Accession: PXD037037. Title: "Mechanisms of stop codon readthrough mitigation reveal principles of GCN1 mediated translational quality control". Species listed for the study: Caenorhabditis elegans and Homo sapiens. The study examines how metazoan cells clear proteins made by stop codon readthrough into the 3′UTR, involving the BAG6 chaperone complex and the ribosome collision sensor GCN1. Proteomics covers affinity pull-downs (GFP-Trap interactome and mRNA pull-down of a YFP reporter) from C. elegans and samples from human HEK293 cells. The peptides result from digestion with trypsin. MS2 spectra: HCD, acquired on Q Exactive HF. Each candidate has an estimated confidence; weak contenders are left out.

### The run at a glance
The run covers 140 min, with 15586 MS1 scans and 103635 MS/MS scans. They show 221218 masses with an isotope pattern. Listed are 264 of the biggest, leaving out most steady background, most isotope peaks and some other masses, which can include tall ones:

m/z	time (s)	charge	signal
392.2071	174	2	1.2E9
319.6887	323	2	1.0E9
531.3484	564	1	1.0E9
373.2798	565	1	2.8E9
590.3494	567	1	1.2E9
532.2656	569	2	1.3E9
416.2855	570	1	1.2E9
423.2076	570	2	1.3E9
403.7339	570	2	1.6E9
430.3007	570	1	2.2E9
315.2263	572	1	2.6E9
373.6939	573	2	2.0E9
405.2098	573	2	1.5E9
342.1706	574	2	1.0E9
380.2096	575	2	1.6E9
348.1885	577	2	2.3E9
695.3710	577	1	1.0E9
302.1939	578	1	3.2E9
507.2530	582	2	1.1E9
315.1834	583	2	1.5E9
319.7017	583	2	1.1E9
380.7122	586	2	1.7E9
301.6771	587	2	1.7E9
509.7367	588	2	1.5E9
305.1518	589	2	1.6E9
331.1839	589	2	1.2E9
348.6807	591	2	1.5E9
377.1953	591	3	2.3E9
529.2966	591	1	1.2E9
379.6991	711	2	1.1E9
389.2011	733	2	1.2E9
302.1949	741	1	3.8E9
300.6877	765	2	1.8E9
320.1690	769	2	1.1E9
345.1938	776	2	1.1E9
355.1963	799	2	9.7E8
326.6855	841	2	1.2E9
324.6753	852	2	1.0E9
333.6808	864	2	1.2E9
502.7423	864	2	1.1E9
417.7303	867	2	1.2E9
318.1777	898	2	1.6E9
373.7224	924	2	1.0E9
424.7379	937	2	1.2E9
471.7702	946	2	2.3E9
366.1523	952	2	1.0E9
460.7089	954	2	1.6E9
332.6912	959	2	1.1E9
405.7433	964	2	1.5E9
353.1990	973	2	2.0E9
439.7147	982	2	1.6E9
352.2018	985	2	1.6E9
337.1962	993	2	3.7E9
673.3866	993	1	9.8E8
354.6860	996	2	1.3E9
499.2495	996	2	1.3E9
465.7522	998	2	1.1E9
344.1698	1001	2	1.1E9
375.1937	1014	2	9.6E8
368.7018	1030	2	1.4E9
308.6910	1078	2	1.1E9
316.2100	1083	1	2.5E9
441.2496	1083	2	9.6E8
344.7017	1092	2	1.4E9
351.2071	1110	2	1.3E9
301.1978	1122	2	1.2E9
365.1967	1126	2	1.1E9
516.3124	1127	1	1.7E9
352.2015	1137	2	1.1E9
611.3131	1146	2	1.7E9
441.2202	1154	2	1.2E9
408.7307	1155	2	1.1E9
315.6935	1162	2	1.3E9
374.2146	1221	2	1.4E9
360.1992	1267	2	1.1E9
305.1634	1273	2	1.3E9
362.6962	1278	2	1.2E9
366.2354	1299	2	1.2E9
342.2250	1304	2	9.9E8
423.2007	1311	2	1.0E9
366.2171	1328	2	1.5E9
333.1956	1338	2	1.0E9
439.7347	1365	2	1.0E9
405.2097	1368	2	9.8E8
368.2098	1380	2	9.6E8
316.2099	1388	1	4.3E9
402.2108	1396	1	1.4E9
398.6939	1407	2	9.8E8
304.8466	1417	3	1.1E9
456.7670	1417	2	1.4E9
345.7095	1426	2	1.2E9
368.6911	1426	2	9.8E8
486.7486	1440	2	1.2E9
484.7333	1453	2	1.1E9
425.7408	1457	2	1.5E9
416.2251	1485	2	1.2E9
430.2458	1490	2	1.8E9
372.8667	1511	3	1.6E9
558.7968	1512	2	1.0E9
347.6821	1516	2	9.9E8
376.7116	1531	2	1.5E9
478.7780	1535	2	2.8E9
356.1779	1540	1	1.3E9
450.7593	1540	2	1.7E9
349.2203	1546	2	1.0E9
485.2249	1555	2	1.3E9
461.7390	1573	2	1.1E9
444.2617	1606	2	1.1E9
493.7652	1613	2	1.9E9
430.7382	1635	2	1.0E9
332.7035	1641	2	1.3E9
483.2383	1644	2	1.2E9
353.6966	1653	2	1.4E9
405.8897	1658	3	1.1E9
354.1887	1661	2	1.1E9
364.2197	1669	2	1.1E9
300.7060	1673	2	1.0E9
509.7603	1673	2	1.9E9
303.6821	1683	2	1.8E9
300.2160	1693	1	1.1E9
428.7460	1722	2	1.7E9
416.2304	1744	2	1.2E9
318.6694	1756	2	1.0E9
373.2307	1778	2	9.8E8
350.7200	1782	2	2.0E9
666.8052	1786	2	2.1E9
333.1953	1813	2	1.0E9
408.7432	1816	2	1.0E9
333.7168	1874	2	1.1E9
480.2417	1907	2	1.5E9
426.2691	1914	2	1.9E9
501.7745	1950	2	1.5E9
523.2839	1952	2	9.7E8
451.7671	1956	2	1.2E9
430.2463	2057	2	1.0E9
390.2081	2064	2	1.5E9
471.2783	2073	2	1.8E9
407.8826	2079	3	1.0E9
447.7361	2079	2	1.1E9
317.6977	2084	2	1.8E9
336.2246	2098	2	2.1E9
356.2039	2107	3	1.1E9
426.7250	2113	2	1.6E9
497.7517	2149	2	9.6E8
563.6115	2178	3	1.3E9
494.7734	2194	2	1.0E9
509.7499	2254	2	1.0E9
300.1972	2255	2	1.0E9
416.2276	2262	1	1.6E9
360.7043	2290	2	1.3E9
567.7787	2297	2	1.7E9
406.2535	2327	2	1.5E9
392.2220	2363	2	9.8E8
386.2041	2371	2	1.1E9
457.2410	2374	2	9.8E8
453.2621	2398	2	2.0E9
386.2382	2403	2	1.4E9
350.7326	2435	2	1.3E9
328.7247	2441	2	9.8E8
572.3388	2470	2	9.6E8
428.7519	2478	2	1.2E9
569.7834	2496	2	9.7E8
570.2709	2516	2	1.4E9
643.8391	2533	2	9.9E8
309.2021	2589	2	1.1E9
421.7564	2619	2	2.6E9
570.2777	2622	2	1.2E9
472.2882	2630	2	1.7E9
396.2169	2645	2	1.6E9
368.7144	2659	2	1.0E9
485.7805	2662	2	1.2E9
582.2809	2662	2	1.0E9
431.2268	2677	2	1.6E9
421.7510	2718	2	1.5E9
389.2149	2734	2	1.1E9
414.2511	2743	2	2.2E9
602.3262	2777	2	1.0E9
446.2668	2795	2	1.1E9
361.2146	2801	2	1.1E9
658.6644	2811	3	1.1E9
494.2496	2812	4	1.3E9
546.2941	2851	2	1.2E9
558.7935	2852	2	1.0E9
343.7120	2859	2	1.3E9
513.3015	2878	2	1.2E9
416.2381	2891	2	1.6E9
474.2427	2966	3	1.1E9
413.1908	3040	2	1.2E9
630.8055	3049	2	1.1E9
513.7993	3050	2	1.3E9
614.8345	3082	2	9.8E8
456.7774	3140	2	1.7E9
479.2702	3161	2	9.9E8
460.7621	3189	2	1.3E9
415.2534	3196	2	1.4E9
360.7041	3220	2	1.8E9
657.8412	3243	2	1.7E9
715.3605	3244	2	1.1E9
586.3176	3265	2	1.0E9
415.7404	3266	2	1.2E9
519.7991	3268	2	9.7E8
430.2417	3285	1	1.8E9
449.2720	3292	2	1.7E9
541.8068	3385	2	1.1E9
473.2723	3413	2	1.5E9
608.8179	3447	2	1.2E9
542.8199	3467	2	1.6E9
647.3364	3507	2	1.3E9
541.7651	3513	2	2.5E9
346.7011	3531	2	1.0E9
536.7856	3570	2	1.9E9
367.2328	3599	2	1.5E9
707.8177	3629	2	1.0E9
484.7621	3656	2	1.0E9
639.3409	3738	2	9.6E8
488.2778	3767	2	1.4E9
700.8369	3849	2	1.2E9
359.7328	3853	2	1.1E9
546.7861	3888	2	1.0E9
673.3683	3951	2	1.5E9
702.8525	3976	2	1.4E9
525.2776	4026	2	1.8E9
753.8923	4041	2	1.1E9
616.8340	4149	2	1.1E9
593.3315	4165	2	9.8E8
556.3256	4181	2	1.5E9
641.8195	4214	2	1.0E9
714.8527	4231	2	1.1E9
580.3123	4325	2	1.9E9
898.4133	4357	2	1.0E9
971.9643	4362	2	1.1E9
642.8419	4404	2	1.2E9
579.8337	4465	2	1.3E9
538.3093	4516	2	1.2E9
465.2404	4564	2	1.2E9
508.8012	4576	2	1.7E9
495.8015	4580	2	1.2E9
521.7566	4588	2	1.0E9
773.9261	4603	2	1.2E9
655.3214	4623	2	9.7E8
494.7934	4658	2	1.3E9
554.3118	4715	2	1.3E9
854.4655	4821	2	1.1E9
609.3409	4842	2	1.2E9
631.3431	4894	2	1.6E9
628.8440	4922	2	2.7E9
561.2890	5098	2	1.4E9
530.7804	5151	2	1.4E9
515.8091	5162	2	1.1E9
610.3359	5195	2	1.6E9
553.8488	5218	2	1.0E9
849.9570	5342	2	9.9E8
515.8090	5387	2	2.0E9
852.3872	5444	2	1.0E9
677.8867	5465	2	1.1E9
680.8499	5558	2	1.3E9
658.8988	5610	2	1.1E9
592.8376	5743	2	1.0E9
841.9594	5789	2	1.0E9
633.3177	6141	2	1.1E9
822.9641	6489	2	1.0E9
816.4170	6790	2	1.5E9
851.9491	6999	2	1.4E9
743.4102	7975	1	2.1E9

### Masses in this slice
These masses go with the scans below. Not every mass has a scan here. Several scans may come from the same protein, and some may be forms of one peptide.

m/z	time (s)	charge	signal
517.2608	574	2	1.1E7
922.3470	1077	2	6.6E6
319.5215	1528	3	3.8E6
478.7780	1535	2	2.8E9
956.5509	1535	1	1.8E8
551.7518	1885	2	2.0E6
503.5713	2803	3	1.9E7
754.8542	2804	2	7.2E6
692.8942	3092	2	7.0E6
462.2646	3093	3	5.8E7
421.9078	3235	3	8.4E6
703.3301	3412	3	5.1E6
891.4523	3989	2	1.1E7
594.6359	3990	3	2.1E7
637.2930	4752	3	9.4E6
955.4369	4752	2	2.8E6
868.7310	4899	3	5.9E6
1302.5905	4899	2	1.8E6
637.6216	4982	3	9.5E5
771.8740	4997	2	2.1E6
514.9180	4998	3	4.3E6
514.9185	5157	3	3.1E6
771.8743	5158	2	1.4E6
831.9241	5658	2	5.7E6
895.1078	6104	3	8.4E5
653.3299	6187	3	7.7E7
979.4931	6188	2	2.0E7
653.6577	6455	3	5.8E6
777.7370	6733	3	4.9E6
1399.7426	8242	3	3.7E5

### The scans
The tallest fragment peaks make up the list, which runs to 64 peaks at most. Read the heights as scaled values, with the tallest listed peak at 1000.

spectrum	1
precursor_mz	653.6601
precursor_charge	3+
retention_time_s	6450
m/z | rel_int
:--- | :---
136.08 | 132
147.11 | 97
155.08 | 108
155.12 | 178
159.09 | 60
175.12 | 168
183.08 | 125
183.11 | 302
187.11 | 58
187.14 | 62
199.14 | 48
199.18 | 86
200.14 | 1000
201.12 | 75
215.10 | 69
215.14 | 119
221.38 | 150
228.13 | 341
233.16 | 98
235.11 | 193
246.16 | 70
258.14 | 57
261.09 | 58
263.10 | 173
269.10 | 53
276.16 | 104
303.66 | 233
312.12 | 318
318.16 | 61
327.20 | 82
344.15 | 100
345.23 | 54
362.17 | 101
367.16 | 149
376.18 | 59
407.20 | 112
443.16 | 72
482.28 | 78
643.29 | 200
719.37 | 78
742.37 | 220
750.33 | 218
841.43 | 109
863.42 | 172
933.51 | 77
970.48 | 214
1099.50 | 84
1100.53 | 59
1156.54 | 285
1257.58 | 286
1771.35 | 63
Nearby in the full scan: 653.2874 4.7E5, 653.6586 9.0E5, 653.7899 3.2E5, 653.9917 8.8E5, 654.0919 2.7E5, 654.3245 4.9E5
Best hit: unassigned

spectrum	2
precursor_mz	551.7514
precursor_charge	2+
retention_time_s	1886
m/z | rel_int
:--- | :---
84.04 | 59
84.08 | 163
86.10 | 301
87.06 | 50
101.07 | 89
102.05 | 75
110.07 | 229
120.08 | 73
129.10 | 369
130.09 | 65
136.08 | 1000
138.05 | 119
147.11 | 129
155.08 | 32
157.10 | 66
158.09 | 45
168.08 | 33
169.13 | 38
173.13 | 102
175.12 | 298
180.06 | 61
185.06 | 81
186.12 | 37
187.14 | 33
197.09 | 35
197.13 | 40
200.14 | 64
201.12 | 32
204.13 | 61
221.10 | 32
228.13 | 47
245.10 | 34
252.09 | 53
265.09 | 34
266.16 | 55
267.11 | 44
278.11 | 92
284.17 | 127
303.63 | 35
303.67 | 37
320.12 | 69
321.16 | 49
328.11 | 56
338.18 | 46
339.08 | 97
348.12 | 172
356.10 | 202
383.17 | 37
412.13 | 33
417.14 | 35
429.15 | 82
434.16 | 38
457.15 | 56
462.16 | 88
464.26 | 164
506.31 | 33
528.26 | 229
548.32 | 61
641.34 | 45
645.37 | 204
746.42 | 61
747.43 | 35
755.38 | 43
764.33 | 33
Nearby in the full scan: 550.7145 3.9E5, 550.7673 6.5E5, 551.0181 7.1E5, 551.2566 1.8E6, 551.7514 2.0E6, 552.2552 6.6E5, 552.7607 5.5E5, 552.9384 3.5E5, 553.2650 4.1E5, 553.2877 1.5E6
Best hit: SN[-17.0265]YNLPM[+15.9949]HK
Confidence in the match: 0.70
Protein: Large ribosomal subunit protein uL4 (RPL4, P36578, Homo sapiens), if the peptide is right
Labelled peaks: 147.11 y1 | 284.17 y2 | 528.26 y4 | 641.34 y5 | 755.38 y6 | 185.06 b2 | 348.12 b3 | 462.16 b4 | 129.10 y1-H2O | 130.09 y1-NH3 | 266.16 y2-H2O | 464.26 y4-CH4SO | 320.12 a3 | 434.16 a4 | 200.14 internal-NL-CO | 228.13 internal-NL | 245.10 internal-PM[+15.9949] | 278.11 internal-YN | 84.08 imm K-NH3 | 86.10 imm L/I | 87.06 imm N | 110.07 imm H | 136.08 imm Y

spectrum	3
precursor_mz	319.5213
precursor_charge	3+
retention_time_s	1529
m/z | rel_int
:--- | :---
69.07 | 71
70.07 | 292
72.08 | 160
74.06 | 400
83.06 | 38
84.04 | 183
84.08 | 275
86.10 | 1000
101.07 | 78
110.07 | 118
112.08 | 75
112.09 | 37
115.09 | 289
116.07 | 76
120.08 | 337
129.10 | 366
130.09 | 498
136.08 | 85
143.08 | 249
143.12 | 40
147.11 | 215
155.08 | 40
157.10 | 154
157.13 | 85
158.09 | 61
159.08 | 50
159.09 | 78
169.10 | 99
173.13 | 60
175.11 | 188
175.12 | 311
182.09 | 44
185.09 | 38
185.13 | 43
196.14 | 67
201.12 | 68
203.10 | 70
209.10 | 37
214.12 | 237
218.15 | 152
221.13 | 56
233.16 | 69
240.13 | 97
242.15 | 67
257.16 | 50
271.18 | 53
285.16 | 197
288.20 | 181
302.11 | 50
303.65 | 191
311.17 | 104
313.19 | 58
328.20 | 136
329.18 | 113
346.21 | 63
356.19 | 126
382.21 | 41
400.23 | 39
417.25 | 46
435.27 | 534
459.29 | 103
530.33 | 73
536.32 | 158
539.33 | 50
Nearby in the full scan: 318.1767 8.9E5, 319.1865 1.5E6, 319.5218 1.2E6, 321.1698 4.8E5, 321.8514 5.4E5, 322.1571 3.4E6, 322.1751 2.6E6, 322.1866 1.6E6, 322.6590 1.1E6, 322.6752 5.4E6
Best hit: AAAAAAALQAK
Confidence in the match: 0.99
Protein: Large ribosomal subunit protein uL4 (RPL4, P36578, Homo sapiens)
Labelled peaks: 147.11 y1 | 74.06 y1++ | 218.15 y2 | 346.21 y3 | 459.29 y4 | 530.33 y5 | 143.08 b2 | 214.12 b3 | 285.16 b4 | 356.19 b5 | 129.10 y1-H2O | 130.09 y1-NH3 | 201.12 y2-NH3 | 329.18 y3-NH3 | 328.20 y7-NH3++ | 115.09 a2 | 257.16 a4 | 157.13 internal-AL-CO | 185.13 internal-AL | 242.15 internal-LQ | 313.19 internal-ALQ | 84.04 imm Q-NH3 | 84.08 imm K-NH3 | 86.10 imm L/I | 101.07 imm Q

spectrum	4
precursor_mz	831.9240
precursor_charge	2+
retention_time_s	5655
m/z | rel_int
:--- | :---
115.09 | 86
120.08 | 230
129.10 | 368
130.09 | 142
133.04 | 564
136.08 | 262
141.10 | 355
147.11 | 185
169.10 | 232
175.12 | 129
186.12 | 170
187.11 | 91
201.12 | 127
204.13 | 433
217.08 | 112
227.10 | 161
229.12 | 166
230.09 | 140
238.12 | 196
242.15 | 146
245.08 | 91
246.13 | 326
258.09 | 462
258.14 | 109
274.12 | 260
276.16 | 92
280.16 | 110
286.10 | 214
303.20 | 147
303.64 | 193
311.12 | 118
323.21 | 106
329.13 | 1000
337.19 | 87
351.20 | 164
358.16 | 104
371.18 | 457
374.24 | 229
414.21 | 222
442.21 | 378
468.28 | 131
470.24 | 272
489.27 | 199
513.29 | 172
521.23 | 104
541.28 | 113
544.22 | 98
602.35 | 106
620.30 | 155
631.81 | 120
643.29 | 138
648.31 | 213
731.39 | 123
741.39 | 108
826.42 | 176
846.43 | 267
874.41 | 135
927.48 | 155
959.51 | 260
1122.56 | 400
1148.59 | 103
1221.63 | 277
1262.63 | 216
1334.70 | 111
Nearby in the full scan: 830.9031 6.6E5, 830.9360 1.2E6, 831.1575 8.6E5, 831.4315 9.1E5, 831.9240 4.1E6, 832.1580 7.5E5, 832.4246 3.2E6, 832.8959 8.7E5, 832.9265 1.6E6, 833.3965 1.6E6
Best hit: APC[+57.0215]IVYIDEIDAVGK
Confidence in the match: 0.99
Protein: Mitochondrial inner membrane m-AAA protease component paraplegin (SPG7, Q9UQ90, Homo sapiens)
Labelled peaks: 147.11 y1 | 204.13 y2 | 303.20 y3 | 374.24 y4 | 489.27 y5 | 602.35 y6 | 731.39 y7 | 846.43 y8 | 959.51 y9 | 1122.56 y10 | 1221.63 y11 | 1334.70 y12 | 169.10 b2 | 329.13 b3 | 442.21 b4 | 541.28 b5 | 129.10 y1-H2O | 130.09 y1-NH3 | 186.12 y2-H2O | 187.11 y2-NH3 | 311.12 b3-H2O | 141.10 a2 | 414.21 a4 | 513.29 a5 | 201.12 internal-ID-CO | 217.08 internal-DE-CO | 229.12 internal-ID | 230.09 internal-PC[+57.0215]-CO | 245.08 internal-DE | 246.13 internal-C[+57.0215]I-CO | 258.09 internal-PC[+57.0215] | 274.12 internal-C[+57.0215]I | 358.16 internal-IDE | 371.18 internal-PC[+57.0215]I | 470.24 internal-PC[+57.0215]IV | 133.04 imm C(cam) | 136.08 imm Y

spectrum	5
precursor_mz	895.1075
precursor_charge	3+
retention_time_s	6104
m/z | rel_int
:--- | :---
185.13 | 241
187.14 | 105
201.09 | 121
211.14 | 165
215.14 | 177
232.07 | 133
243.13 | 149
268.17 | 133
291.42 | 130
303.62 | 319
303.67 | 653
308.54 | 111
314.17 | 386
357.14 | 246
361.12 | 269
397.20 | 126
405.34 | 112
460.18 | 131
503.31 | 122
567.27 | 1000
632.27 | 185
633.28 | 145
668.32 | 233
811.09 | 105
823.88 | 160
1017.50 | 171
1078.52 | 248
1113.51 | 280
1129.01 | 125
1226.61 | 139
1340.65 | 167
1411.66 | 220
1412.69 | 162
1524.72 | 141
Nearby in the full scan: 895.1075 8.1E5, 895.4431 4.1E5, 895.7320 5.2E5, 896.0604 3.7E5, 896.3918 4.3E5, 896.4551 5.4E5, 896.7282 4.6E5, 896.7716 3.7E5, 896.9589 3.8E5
Best hit: LAELTPGFSGADIANIC[+57.0215]N[+0.9840]EAALHAAR
Confidence in the match: 0.75
Protein: Mitochondrial inner membrane m-AAA protease component paraplegin (SPG7, Q9UQ90, Homo sapiens), if the peptide is right
Labelled peaks: 1113.51 y10 | 1226.61 y11 | 1340.65 y12 | 1411.66 y13 | 1078.52 y21++ | 185.13 b2 | 314.17 b3

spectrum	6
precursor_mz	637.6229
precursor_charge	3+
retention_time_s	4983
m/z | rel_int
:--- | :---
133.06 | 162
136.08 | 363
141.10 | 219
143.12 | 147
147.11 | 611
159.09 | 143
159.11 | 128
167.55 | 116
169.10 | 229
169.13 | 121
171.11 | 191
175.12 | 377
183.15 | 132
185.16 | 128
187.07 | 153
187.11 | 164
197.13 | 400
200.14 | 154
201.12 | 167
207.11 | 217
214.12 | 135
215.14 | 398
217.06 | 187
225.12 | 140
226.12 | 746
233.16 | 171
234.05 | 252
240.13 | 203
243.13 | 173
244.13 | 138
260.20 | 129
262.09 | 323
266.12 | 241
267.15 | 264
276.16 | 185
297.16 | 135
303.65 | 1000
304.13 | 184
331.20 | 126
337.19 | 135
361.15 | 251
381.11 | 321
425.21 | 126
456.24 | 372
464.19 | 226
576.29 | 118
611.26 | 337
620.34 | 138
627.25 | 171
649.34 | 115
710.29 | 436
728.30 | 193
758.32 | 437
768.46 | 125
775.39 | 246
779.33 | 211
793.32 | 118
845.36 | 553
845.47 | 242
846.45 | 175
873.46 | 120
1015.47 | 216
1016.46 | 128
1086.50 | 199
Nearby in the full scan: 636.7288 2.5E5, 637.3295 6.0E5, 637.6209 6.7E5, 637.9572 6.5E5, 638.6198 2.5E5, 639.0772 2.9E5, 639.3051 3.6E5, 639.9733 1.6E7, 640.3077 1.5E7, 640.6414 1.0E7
Best hit: HQETMTPAGLSFFQ[+0.9840]C[+57.0215]R
Confidence in the match: 0.99
Protein: Large ribosomal subunit protein mL38 (MRPL38, Q96DV4, Homo sapiens)
Labelled peaks: 175.12 y1 | 464.19 y3 | 611.26 y4 | 758.32 y5 | 845.36 y6 | 1015.47 y8 | 1086.50 y9 | 266.12 b2 | 627.25 b5 | 728.30 b6 | 710.29 b6-H2O | 226.12 internal-PAG

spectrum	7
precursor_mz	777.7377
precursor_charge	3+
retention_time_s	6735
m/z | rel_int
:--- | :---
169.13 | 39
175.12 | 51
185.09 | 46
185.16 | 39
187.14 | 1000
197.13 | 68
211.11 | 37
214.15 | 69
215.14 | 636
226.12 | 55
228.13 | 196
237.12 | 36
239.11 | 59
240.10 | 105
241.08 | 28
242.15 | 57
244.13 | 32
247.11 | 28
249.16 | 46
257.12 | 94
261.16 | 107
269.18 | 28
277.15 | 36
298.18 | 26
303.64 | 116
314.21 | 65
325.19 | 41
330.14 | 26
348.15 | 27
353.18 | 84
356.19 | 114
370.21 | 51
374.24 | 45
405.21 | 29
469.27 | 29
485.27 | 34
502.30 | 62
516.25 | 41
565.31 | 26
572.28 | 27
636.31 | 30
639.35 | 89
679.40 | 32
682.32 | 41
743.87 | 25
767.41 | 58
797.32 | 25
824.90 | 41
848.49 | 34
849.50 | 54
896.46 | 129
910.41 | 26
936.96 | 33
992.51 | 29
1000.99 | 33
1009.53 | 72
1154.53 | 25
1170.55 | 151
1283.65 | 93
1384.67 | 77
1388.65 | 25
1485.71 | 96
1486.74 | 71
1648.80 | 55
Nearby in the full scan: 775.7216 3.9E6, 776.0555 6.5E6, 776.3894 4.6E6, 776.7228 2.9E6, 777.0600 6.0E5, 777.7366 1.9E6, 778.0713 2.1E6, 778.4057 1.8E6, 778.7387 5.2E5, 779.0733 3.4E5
Best hit: unknown

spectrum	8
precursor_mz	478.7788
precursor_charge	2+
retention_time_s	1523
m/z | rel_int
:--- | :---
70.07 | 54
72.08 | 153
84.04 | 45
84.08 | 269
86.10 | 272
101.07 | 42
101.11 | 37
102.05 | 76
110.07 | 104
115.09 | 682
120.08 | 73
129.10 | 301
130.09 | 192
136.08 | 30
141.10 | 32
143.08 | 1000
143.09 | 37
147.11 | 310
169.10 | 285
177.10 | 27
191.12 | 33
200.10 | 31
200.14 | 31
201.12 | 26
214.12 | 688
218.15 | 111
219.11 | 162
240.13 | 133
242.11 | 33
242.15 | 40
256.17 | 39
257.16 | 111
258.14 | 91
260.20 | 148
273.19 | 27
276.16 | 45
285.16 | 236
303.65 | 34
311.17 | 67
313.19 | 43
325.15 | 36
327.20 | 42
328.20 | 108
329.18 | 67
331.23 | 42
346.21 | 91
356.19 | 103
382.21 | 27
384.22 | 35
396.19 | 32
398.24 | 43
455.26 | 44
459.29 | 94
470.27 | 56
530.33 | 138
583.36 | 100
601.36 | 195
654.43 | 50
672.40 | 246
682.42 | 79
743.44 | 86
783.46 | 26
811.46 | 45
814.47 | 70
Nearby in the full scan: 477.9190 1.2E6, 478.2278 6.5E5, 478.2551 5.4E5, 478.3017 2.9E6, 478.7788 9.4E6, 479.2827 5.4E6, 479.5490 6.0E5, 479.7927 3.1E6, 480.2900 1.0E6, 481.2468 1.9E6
Same neutral mass as scan 3, in a different charge state and at about the same time. Shared peaks include that scan's b3, b4, b5, y1, y2, y3, y4 and y5.
Best hit: AAAAAAALQAK
Confidence in the match: 0.99
Protein: Large ribosomal subunit protein uL4 (RPL4, P36578, Homo sapiens)
Labelled peaks: 147.11 y1 | 218.15 y2 | 346.21 y3 | 459.29 y4 | 530.33 y5 | 601.36 y6 | 672.40 y7 | 743.44 y8 | 814.47 y9 | 143.08 b2 | 214.12 b3 | 285.16 b4 | 356.19 b5 | 129.10 y1-H2O | 130.09 y1-NH3 | 200.14 y2-H2O | 201.12 y2-NH3 | 328.20 y3-H2O | 329.18 y3-NH3 | 115.09 a2 | 257.16 a4 | 470.27 precursor-NH3++ | 200.10 internal-QA | 242.15 internal-LQ | 256.17 internal-AAL | 313.19 internal-ALQ | 327.20 internal-AAAL | 384.22 internal-AALQ | 84.04 imm Q-NH3 | 84.08 imm K-NH3 | 86.10 imm L/I | 101.07 imm Q | 101.11 imm K

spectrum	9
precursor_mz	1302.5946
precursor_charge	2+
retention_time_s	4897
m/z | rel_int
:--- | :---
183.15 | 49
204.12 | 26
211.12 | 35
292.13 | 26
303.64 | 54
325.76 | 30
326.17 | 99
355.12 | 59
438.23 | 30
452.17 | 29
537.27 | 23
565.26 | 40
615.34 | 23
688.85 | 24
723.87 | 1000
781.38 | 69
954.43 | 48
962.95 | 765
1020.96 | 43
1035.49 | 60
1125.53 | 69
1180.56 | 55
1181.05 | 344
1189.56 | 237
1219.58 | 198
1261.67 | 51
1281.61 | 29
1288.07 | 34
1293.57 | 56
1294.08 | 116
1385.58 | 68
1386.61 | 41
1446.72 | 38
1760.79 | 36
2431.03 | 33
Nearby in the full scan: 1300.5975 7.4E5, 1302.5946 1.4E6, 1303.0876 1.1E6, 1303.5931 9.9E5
Best hit: [-17.0265]-QDQPIDFSEDARPSPC[+57.0215]YQLAQR
Confidence in the match: 0.90
Protein: Large ribosomal subunit protein mL38 (MRPL38, Q96DV4, Homo sapiens)
Labelled peaks: 1035.49 y8 | 1219.58 y10 | 1446.72 y12 | 723.87 y12++ | 781.38 y13++ | 962.95 y16++ | 1125.53 y19++ | 1189.56 y20++ | 355.12 b3 | 452.17 b4 | 565.26 b5 | 1385.58 b12 | 1760.79 y15-NH3 | 954.43 y16-NH3++ | 1180.56 y20-H2O++ | 1181.05 y20-NH3++ | 537.27 a5 | 1293.57 precursor-H2O++ | 1294.08 precursor-NH3++ | 292.13 internal-YQ | 326.17 internal-PID

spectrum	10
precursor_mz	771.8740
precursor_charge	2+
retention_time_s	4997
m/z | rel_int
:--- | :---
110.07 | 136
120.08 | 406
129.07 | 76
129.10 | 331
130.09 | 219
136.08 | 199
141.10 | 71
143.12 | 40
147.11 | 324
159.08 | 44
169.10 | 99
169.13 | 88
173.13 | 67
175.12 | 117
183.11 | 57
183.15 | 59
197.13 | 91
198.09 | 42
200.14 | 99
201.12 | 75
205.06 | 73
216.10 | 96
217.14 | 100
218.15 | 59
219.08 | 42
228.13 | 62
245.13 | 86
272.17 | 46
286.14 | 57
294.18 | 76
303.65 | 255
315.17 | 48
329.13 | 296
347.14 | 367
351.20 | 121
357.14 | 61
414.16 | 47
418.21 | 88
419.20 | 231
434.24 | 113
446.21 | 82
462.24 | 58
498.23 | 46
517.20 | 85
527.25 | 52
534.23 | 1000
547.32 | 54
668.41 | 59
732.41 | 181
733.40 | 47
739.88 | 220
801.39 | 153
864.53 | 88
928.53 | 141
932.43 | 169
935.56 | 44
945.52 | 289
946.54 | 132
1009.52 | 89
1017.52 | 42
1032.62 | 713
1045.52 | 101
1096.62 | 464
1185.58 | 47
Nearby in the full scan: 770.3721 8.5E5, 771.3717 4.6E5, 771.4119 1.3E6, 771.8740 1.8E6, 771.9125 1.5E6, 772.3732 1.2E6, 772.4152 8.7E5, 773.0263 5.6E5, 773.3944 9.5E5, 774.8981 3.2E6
Best hit: RFDDPGLMLM[+15.9949]GFK
Confidence in the match: 0.99
Protein: X-ray repair cross-complementing protein 6 (XRCC6, P12956, Homo sapiens)
Labelled peaks: 147.11 y1 | 294.18 y2 | 351.20 y3 | 498.23 y4 | 1009.52 y9 | 419.20 b3 | 534.23 b4 | 801.39 b7 | 932.43 b8 | 1045.52 b9 | 129.10 y1-H2O | 130.09 y1-NH3 | 434.24 y4-CH4SO | 547.32 y5-CH4SO | 945.52 y9-CH4SO | 517.20 b4-NH3 | 1017.52 a9 | 739.88 precursor-CH4SO++ | 120.08 imm F

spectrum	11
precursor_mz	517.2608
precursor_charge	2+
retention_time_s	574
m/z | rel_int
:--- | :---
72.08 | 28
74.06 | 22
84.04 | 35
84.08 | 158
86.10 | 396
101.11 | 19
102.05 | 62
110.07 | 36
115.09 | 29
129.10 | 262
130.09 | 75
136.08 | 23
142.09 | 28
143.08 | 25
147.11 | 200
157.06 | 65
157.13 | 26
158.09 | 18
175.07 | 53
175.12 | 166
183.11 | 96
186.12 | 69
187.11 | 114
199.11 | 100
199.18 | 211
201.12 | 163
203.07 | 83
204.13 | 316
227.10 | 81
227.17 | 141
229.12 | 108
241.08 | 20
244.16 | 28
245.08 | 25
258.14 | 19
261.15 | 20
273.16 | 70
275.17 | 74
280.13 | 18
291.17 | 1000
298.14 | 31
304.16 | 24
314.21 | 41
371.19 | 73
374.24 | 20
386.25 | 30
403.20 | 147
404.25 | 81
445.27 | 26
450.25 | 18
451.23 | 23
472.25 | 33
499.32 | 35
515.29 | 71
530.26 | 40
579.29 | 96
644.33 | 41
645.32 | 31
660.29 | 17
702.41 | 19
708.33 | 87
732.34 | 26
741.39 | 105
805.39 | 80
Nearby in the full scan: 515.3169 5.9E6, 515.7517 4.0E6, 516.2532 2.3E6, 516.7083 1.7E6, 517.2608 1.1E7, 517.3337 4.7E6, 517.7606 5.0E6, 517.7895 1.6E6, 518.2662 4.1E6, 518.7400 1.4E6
Best hit: SDEK[+58.0055]AAVAGK
Confidence in the match: 0.75
Protein: Large ribosomal subunit protein uL4 (RPL4, P36578, Homo sapiens), if the peptide is right
Labelled peaks: 147.11 y1 | 204.13 y2 | 275.17 y3 | 374.24 y4 | 445.27 y5 | 702.41 y7 | 203.07 b2 | 660.29 b6 | 129.10 y1-H2O | 130.09 y1-NH3 | 186.12 y2-H2O | 187.11 y2-NH3 | 258.14 y3-NH3 | 175.07 a2 | 72.08 imm V | 84.04 imm E-H2O | 84.08 imm K-NH3 | 101.11 imm K | 102.05 imm E

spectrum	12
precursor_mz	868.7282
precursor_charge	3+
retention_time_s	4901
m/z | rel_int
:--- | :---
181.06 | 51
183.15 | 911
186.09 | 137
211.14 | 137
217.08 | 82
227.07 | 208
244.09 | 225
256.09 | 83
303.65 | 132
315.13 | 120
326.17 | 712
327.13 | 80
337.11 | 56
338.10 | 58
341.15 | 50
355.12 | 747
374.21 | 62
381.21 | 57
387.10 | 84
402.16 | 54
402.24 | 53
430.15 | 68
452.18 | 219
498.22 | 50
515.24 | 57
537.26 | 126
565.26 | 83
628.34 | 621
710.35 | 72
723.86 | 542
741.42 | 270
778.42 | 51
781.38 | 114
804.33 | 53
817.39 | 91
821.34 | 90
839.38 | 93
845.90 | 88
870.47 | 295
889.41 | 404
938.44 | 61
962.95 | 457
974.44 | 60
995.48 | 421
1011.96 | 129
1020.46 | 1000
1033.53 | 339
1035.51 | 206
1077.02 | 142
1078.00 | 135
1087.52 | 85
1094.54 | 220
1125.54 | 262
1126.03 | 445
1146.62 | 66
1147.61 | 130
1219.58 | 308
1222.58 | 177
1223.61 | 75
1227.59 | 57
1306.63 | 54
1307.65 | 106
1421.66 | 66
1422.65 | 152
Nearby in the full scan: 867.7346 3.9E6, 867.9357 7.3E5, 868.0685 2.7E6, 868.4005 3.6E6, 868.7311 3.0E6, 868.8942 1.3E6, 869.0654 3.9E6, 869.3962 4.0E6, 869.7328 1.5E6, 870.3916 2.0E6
The same neutral mass as scan 9, at another charge and at about the same time. The peaks in common include that scan's b4, b5, y8, y10, y12++, y13++, y16++ and y19++.
Best hit: [-17.0265]-QDQPIDFSEDARPSPC[+57.0215]YQLAQR
Confidence in the match: 0.99
Protein: Large ribosomal subunit protein mL38 (MRPL38, Q96DV4, Homo sapiens)
Labelled peaks: 374.21 y3 | 778.42 y6 | 938.44 y7 | 1035.51 y8 | 1219.58 y10 | 723.86 y12++ | 781.38 y13++ | 845.90 y14++ | 889.41 y15++ | 962.95 y16++ | 1020.46 y17++ | 1077.02 y18++ | 1125.54 y19++ | 227.07 b2 | 355.12 b3 | 452.18 b4 | 565.26 b5 | 1011.96 y17-NH3++ | 337.11 b3-H2O | 338.10 b3-NH3 | 327.13 a3 | 537.26 a5 | 183.15 internal-PI-CO | 211.14 internal-PI | 217.08 internal-SE | 244.09 internal-DQ | 326.17 internal-PID | 341.15 internal-DQP | 1126.03 y19++ isotope

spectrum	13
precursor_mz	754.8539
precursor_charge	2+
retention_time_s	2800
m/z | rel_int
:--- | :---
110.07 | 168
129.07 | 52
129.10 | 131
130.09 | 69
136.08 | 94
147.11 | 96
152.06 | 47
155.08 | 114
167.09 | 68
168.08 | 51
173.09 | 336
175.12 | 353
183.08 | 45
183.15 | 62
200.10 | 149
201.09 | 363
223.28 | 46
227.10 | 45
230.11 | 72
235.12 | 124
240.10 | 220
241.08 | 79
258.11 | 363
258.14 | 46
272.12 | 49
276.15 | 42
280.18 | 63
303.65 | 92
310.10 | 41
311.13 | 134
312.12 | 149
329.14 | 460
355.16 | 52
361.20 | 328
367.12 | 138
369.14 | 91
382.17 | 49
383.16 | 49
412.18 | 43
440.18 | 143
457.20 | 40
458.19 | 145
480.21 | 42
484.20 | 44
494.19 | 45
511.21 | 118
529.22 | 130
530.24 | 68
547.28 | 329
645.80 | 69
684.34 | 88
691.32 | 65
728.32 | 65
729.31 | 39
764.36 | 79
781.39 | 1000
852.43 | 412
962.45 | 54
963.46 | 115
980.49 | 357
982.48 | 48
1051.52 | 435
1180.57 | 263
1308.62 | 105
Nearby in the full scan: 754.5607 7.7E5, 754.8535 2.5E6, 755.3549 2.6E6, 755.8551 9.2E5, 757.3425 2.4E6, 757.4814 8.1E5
Best hit: AEQEAQAPHWWR
Confidence in the match: 0.99
Protein: Large ribosomal subunit protein mL38 (MRPL38, Q96DV4, Homo sapiens)
Labelled peaks: 175.12 y1 | 361.20 y2 | 547.28 y3 | 684.34 y4 | 781.39 y5 | 852.43 y6 | 980.49 y7 | 1051.52 y8 | 1180.57 y9 | 1308.62 y10 | 201.09 b2 | 329.14 b3 | 458.19 b4 | 529.22 b5 | 728.32 b7 | 764.36 y5-NH3 | 963.46 y7-NH3 | 183.08 b2-H2O | 311.13 b3-H2O | 312.12 b3-NH3 | 440.18 b4-H2O | 511.21 b5-H2O | 173.09 a2 | 200.10 internal-AQ | 230.11 internal-EQ-CO | 235.12 internal-PH | 240.10 internal-EQ-H2O | 258.11 internal-EQ | 457.20 internal-QEAQ | 110.07 imm H

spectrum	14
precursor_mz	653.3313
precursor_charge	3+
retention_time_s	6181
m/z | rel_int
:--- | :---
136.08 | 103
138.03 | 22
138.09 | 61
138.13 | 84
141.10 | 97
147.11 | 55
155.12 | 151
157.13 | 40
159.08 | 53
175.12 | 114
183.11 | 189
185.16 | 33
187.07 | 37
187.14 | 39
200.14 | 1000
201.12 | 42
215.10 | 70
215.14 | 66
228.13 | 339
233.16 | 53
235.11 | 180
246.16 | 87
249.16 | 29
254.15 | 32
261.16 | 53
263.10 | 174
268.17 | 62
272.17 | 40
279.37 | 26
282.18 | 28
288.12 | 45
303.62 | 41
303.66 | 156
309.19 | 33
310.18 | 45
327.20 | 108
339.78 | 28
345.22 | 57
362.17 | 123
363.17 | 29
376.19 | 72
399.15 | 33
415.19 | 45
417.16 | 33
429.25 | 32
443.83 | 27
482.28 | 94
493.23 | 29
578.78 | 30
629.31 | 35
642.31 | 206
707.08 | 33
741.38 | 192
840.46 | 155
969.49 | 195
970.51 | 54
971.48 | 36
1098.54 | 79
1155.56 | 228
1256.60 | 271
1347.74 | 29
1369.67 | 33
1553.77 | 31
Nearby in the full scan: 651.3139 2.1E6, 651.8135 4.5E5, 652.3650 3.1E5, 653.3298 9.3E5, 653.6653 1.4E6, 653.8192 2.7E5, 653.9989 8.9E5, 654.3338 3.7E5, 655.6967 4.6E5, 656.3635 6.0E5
Best hit: NLVDFLTGEEVVC[+57.0215]HVAR
Confidence in the match: 0.99
Protein: Large ribosomal subunit protein mL44 (MRPL44, Q9H9J2, Homo sapiens)
Labelled peaks: 175.12 y1 | 246.16 y2 | 345.22 y3 | 482.28 y4 | 642.31 y5 | 741.38 y6 | 840.46 y7 | 969.49 y8 | 1098.54 y9 | 1155.56 y10 | 1256.60 y11 | 228.13 b2 | 327.20 b3 | 309.19 b3-H2O | 310.18 b3-NH3 | 971.48 b9-H2O | 200.14 a2 | 159.08 internal-TG | 187.07 internal-GE | 187.14 internal-LT-CO | 215.10 internal-VD | 215.14 internal-LT | 233.16 internal-FL-CO | 235.11 internal-DF-CO | 261.16 internal-FL | 263.10 internal-DF | 288.12 internal-TGE | 376.19 internal-DFL | 417.16 internal-TGEE

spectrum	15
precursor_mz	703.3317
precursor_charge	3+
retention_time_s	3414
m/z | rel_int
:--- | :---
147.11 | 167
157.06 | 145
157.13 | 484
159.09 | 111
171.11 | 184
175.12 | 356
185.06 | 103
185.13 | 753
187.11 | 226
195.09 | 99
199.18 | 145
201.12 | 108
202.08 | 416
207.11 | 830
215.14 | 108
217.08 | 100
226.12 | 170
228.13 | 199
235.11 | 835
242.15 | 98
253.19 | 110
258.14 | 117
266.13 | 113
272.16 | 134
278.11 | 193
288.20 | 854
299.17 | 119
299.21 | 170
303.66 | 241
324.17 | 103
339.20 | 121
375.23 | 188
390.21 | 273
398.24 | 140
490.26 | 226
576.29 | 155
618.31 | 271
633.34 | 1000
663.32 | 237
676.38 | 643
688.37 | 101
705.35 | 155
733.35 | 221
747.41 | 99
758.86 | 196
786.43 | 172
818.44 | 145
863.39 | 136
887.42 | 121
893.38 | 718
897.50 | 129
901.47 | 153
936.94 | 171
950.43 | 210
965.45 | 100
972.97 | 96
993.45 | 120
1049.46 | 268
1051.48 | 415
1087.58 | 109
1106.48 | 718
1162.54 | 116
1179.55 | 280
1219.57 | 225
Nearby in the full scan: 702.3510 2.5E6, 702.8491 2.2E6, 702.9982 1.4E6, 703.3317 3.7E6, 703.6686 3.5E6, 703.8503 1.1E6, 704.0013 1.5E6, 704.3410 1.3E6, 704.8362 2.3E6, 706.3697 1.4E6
Best hit: SNYNLPMHK[+58.0055]M[+15.9949]INTDLSR
Confidence in the match: 0.35
Protein: Large ribosomal subunit protein uL4 (RPL4, P36578, Homo sapiens), if the peptide is right
Labelled peaks: 175.12 y1 | 375.23 y3 | 490.26 y4 | 705.35 y6 | 818.44 y7 | 576.29 y9++ | 758.86 y12++ | 202.08 b2 | 901.47 y8-CH4SO | 1087.58 y9-CH4SO | 185.06 b2-NH3

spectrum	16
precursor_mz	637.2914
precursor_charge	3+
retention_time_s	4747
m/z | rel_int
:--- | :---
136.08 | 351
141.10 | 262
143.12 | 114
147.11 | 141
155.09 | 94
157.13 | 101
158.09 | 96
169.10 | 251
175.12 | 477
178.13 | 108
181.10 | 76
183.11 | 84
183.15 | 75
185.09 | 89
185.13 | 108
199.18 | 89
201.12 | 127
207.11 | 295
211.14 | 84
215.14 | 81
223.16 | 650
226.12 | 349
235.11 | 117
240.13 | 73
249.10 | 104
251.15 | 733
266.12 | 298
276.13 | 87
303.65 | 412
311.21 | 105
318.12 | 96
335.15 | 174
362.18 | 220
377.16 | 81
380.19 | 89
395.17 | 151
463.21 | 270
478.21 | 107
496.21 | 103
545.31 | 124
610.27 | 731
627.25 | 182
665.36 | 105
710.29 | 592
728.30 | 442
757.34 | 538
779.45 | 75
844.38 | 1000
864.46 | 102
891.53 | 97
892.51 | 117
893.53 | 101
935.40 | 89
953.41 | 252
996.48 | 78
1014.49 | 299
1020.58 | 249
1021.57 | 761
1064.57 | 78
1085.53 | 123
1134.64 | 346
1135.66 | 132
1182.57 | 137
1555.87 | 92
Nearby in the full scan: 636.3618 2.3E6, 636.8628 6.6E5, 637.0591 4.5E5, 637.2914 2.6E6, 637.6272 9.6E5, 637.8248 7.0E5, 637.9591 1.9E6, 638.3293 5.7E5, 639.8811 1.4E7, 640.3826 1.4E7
Against scan 6, this peptide measures about 0.99 Da lighter. Recurring here: that scan's b2, b5, b6 and y1. Shifted by that mass: scan 6's y3 to 463.21, y4 to 610.27, y5 to 757.34, y6 to 844.38, y8 to 1014.49.
Best hit: HQETMTPAGLSFFQC[+57.0215]R
Confidence in the match: 0.99
Protein: Large ribosomal subunit protein mL38 (MRPL38, Q96DV4, Homo sapiens)
Labelled peaks: 175.12 y1 | 335.15 y2 | 463.21 y3 | 610.27 y4 | 757.34 y5 | 844.38 y6 | 1014.49 y8 | 1085.53 y9 | 1182.57 y10 | 266.12 b2 | 395.17 b3 | 496.21 b4 | 627.25 b5 | 728.30 b6 | 953.41 b9 | 158.09 y1-NH3 | 318.12 y2-NH3 | 996.48 y8-H2O | 249.10 b2-NH3 | 377.16 b3-H2O | 478.21 b4-H2O | 710.29 b6-H2O | 935.40 b9-H2O | 141.10 internal-PA-CO | 169.10 internal-PA | 183.11 internal-LS-H2O | 201.12 internal-LS | 207.11 internal-SF-CO | 226.12 internal-PAG | 235.11 internal-SF | 276.13 internal-FQ
Likely interfering peptide: HLELLVEYVR, 2+, precursor 635.86. Ions: 251.15 b2 | 380.19 b3 | 665.36 y5 | 891.53 y7 | 1020.58 y8

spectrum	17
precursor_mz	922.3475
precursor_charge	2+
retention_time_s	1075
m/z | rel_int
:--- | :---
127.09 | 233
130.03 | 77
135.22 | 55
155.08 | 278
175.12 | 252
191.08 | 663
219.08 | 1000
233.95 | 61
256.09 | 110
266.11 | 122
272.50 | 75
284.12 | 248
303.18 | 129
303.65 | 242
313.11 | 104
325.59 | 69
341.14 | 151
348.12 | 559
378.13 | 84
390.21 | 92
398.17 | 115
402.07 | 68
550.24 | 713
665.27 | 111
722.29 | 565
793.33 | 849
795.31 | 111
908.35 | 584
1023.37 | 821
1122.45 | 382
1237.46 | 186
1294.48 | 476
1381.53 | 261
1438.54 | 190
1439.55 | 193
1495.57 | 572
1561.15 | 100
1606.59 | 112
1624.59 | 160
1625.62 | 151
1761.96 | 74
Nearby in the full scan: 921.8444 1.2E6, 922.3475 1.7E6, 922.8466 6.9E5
Best hit: unassigned

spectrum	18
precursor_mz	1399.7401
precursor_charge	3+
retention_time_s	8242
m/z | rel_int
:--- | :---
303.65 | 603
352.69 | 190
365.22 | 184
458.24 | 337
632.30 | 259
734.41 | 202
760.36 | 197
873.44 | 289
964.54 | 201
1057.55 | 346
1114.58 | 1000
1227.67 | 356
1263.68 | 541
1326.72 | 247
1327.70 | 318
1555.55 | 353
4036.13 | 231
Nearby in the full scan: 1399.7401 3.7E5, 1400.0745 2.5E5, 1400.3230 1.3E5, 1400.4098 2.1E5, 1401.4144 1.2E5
Best hit: NLAVEQLTLSEEFPVPPAVLQQTFFAVIGALLQSSGPER isolated at M+1
Confidence in the match: 0.80
Protein: Large ribosomal subunit protein mL44 (MRPL44, Q9H9J2, Homo sapiens), if the peptide is right
Labelled peaks: 458.24 y4 | 632.30 y6 | 760.36 y7 | 873.44 y8 | 1057.55 y10 | 1114.58 y11 | 1227.67 y12 | 1326.72 y13 | 1263.68 y24++ | 1327.70 b12 | 964.54 b9-H2O | 365.22 internal-VPPA

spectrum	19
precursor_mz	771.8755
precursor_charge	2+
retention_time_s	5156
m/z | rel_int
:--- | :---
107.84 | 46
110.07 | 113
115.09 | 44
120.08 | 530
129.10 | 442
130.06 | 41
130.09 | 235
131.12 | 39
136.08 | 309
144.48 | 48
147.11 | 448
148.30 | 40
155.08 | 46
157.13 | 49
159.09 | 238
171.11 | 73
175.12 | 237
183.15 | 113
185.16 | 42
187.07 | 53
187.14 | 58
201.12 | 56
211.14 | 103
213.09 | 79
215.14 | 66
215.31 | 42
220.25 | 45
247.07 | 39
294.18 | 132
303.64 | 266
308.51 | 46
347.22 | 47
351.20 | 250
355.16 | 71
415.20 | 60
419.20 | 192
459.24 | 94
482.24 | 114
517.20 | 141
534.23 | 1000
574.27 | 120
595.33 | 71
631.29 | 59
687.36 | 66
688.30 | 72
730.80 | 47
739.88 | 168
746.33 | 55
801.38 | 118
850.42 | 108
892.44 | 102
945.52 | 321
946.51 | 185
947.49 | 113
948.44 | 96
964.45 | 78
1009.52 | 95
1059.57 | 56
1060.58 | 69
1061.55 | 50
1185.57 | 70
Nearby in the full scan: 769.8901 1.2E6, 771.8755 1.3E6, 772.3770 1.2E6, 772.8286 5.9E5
The same precursor as scan 10, but 3 min later. A modification may sit on another residue here, which would move the fragments between the two sites. Shared peaks include scan 10's b3, b4, b7, y1, y2, y3 and y9.
Best hit: RFDDPGLM[+15.9949]LMGFK
Confidence in the match: 0.98
Protein: X-ray repair cross-complementing protein 6 (XRCC6, P12956, Homo sapiens)
Labelled peaks: 147.11 y1 | 294.18 y2 | 351.20 y3 | 482.24 y4 | 595.33 y5 | 1009.52 y9 | 419.20 b3 | 534.23 b4 | 631.29 b5 | 688.30 b6 | 801.38 b7 | 948.44 b8 | 129.10 y1-H2O | 130.09 y1-NH3 | 945.52 y9-CH4SO | 517.20 b4-NH3 | 1185.57 b11-CH4SO | 739.88 precursor-CH4SO++ | 155.08 internal-PG | 171.11 internal-GL | 213.09 internal-DP | 415.20 internal-PGLM[+15.9949] | 120.08 imm F

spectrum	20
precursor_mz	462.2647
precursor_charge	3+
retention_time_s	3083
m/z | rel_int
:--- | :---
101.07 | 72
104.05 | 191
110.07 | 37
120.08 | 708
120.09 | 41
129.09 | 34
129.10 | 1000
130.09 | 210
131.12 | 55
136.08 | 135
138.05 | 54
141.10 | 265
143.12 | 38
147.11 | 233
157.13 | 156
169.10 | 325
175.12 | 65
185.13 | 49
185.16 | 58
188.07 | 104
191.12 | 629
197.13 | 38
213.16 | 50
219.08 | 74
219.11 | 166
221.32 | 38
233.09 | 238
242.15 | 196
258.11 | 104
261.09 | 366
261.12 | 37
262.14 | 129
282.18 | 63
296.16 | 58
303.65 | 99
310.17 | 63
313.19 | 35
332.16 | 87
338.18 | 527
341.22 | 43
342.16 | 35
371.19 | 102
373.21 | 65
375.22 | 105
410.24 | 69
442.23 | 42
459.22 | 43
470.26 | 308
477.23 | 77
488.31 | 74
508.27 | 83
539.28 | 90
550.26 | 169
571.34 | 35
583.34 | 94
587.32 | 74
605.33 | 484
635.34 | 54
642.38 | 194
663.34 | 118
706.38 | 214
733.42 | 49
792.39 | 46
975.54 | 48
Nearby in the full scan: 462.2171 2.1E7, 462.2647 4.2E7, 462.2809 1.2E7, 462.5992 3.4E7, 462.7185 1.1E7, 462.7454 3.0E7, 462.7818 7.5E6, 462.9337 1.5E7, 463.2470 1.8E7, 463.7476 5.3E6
Best hit: PAIQELKPPTYK
Confidence in the match: 0.99
Protein: Small ribosomal subunit protein mS22 (MRPS22, P82650, Homo sapiens)
Labelled peaks: 147.11 y1 | 310.17 y2 | 508.27 y4 | 605.33 y5 | 733.42 y6 | 975.54 y8 | 169.10 b2 | 282.18 b3 | 410.24 b4 | 539.28 b5 | 129.10 y1-H2O | 130.09 y1-NH3 | 587.32 y5-H2O | 635.34 b6-NH3 | 141.10 a2 | 296.16 internal-PPT | 313.19 internal-AIQ | 371.19 internal-IQE | 442.23 internal-AIQE | 459.22 internal-PPTY | 101.07 imm Q | 136.08 imm Y

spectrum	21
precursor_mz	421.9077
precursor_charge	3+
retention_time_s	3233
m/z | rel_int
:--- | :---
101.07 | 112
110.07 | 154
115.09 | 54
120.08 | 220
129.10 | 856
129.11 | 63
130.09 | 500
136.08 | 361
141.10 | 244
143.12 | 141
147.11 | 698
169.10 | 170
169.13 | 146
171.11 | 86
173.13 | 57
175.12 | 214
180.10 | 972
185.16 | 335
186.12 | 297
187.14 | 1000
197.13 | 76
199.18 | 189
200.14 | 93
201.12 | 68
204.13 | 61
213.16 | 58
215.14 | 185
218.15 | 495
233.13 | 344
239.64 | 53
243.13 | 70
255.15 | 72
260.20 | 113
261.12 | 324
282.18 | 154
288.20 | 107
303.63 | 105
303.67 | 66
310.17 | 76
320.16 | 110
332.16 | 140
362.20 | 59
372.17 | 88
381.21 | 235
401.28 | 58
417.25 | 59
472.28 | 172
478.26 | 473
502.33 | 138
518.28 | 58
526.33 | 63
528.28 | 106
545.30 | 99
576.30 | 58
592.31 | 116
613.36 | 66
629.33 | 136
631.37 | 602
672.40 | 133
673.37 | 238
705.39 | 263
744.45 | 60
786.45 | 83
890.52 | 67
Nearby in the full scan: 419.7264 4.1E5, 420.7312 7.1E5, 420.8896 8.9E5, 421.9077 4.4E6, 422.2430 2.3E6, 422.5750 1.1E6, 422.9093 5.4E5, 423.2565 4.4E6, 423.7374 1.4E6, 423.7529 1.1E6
Best hit: IM[+15.9949]LK[+57.0215]LNPYAK
Confidence in the match: 0.65
Close rivals: [+57.0215]-IM[+15.9949]LKLNPYAK 0.05
Protein: Large ribosomal subunit protein uL4 (RPL4, P36578, Homo sapiens), if the peptide is right
Labelled peaks (best match): 147.11 y1 | 218.15 y2 | 381.21 y3 | 478.26 y4 | 239.64 y4++ | 592.31 y5 | 705.39 y6 | 261.12 b2 | 672.40 b5 | 786.45 b6 | 129.10 y1-H2O | 130.09 y1-NH3 | 200.14 y2-H2O | 201.12 y2-NH3 | 197.13 b2-CH4SO | 233.13 a2 | 332.16 internal-PYA | 526.33 internal-LK[+57.0215]LN | 136.08 imm Y

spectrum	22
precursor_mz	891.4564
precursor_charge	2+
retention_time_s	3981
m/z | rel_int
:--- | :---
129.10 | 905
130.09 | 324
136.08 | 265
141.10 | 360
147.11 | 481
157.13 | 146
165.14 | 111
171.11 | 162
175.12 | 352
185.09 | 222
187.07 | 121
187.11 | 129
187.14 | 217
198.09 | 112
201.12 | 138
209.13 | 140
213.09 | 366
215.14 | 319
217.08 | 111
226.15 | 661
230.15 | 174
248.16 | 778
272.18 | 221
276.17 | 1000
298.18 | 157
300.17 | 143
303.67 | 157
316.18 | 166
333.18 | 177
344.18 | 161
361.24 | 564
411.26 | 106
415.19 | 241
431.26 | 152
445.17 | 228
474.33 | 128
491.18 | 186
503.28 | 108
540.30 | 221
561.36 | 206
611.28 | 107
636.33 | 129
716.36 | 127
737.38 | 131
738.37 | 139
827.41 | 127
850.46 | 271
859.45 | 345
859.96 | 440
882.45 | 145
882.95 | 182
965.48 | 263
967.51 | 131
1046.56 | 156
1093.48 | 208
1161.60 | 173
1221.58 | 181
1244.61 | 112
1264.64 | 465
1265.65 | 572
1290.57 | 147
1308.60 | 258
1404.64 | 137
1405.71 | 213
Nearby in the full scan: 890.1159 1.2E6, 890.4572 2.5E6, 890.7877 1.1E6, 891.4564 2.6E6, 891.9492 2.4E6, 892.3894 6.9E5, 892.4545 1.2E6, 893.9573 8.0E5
Best hit: KPTFM[+15.9949]DEEVQSILTK
Confidence in the match: 0.90
Protein: Small ribosomal subunit protein mS22 (MRPS22, P82650, Homo sapiens)
Labelled peaks: 147.11 y1 | 248.16 y2 | 361.24 y3 | 474.33 y4 | 561.36 y5 | 1046.56 y9 | 1161.60 y10 | 827.41 y14++ | 226.15 b2 | 1093.48 b9 | 611.28 b10++ | 1308.60 b11 | 129.10 y1-H2O | 130.09 y1-NH3 | 230.15 y2-H2O | 209.13 b2-NH3 | 1290.57 b11-H2O | 1404.64 b12-NH3 | 859.45 precursor-CH4SO++ | 882.45 precursor-H2O++ | 882.95 precursor-NH3++

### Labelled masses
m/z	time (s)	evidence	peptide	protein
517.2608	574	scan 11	SDEK[+58.0055]AAVAGK (uncertain)	RPL4, if the peptide is right
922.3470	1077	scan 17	unknown	-
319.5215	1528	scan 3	AAAAAAALQAK	RPL4
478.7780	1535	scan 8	AAAAAAALQAK	RPL4
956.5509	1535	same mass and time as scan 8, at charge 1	AAAAAAALQAK	RPL4
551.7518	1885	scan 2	SN[-17.0265]YNLPM[+15.9949]HK (uncertain)	RPL4, if the peptide is right
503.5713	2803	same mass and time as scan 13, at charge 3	AEQEAQAPHWWR	MRPL38
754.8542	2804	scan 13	AEQEAQAPHWWR	MRPL38
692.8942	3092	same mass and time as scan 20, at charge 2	PAIQELKPPTYK	MRPS22
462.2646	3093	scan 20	PAIQELKPPTYK	MRPS22
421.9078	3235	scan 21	IM[+15.9949]LK[+57.0215]LNPYAK (uncertain)	RPL4, if the peptide is right
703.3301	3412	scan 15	SNYNLPMHK[+58.0055]M[+15.9949]INTDLSR (only a guess)	RPL4, if the peptide is right
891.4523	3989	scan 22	KPTFM[+15.9949]DEEVQSILTK	MRPS22
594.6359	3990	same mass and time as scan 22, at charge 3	KPTFM[+15.9949]DEEVQSILTK	MRPS22
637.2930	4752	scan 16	HQETMTPAGLSFFQC[+57.0215]R	MRPL38
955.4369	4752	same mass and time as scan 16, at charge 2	HQETMTPAGLSFFQC[+57.0215]R	MRPL38
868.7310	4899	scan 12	[-17.0265]-QDQPIDFSEDARPSPC[+57.0215]YQLAQR	MRPL38
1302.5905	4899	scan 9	[-17.0265]-QDQPIDFSEDARPSPC[+57.0215]YQLAQR	MRPL38
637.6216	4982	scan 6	HQETMTPAGLSFFQ[+0.9840]C[+57.0215]R	MRPL38
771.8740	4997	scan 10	RFDDPGLMLM[+15.9949]GFK	XRCC6
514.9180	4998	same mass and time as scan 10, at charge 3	RFDDPGLMLM[+15.9949]GFK	XRCC6
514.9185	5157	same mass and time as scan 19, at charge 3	RFDDPGLM[+15.9949]LMGFK	XRCC6
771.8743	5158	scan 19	RFDDPGLM[+15.9949]LMGFK	XRCC6
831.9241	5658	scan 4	APC[+57.0215]IVYIDEIDAVGK	SPG7
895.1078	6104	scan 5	LAELTPGFSGADIANIC[+57.0215]N[+0.9840]EAALHAAR (uncertain)	SPG7, if the peptide is right
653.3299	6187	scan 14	NLVDFLTGEEVVC[+57.0215]HVAR	MRPL44
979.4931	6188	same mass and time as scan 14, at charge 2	NLVDFLTGEEVVC[+57.0215]HVAR	MRPL44
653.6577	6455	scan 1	unknown	-
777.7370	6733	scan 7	unknown	-
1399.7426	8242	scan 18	NLAVEQLTLSEEFPVPPAVLQQTFFAVIGALLQSSGPER isolated at M+1 (uncertain)	MRPL44, if the peptide is right

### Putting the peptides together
- Scans 6, 9, 12, 13 and 16: 3 peptides of Large ribosomal subunit protein mL38 (MRPL38, Q96DV4, Homo sapiens). These scans cover residues 61-72, 275-296 and 307-322 of its 380 residues.
- Scans 20 and 22: 2 peptides of Small ribosomal subunit protein mS22 (MRPS22, P82650, Homo sapiens). These scans cover residues 67-81 and 93-104 of its 360 residues.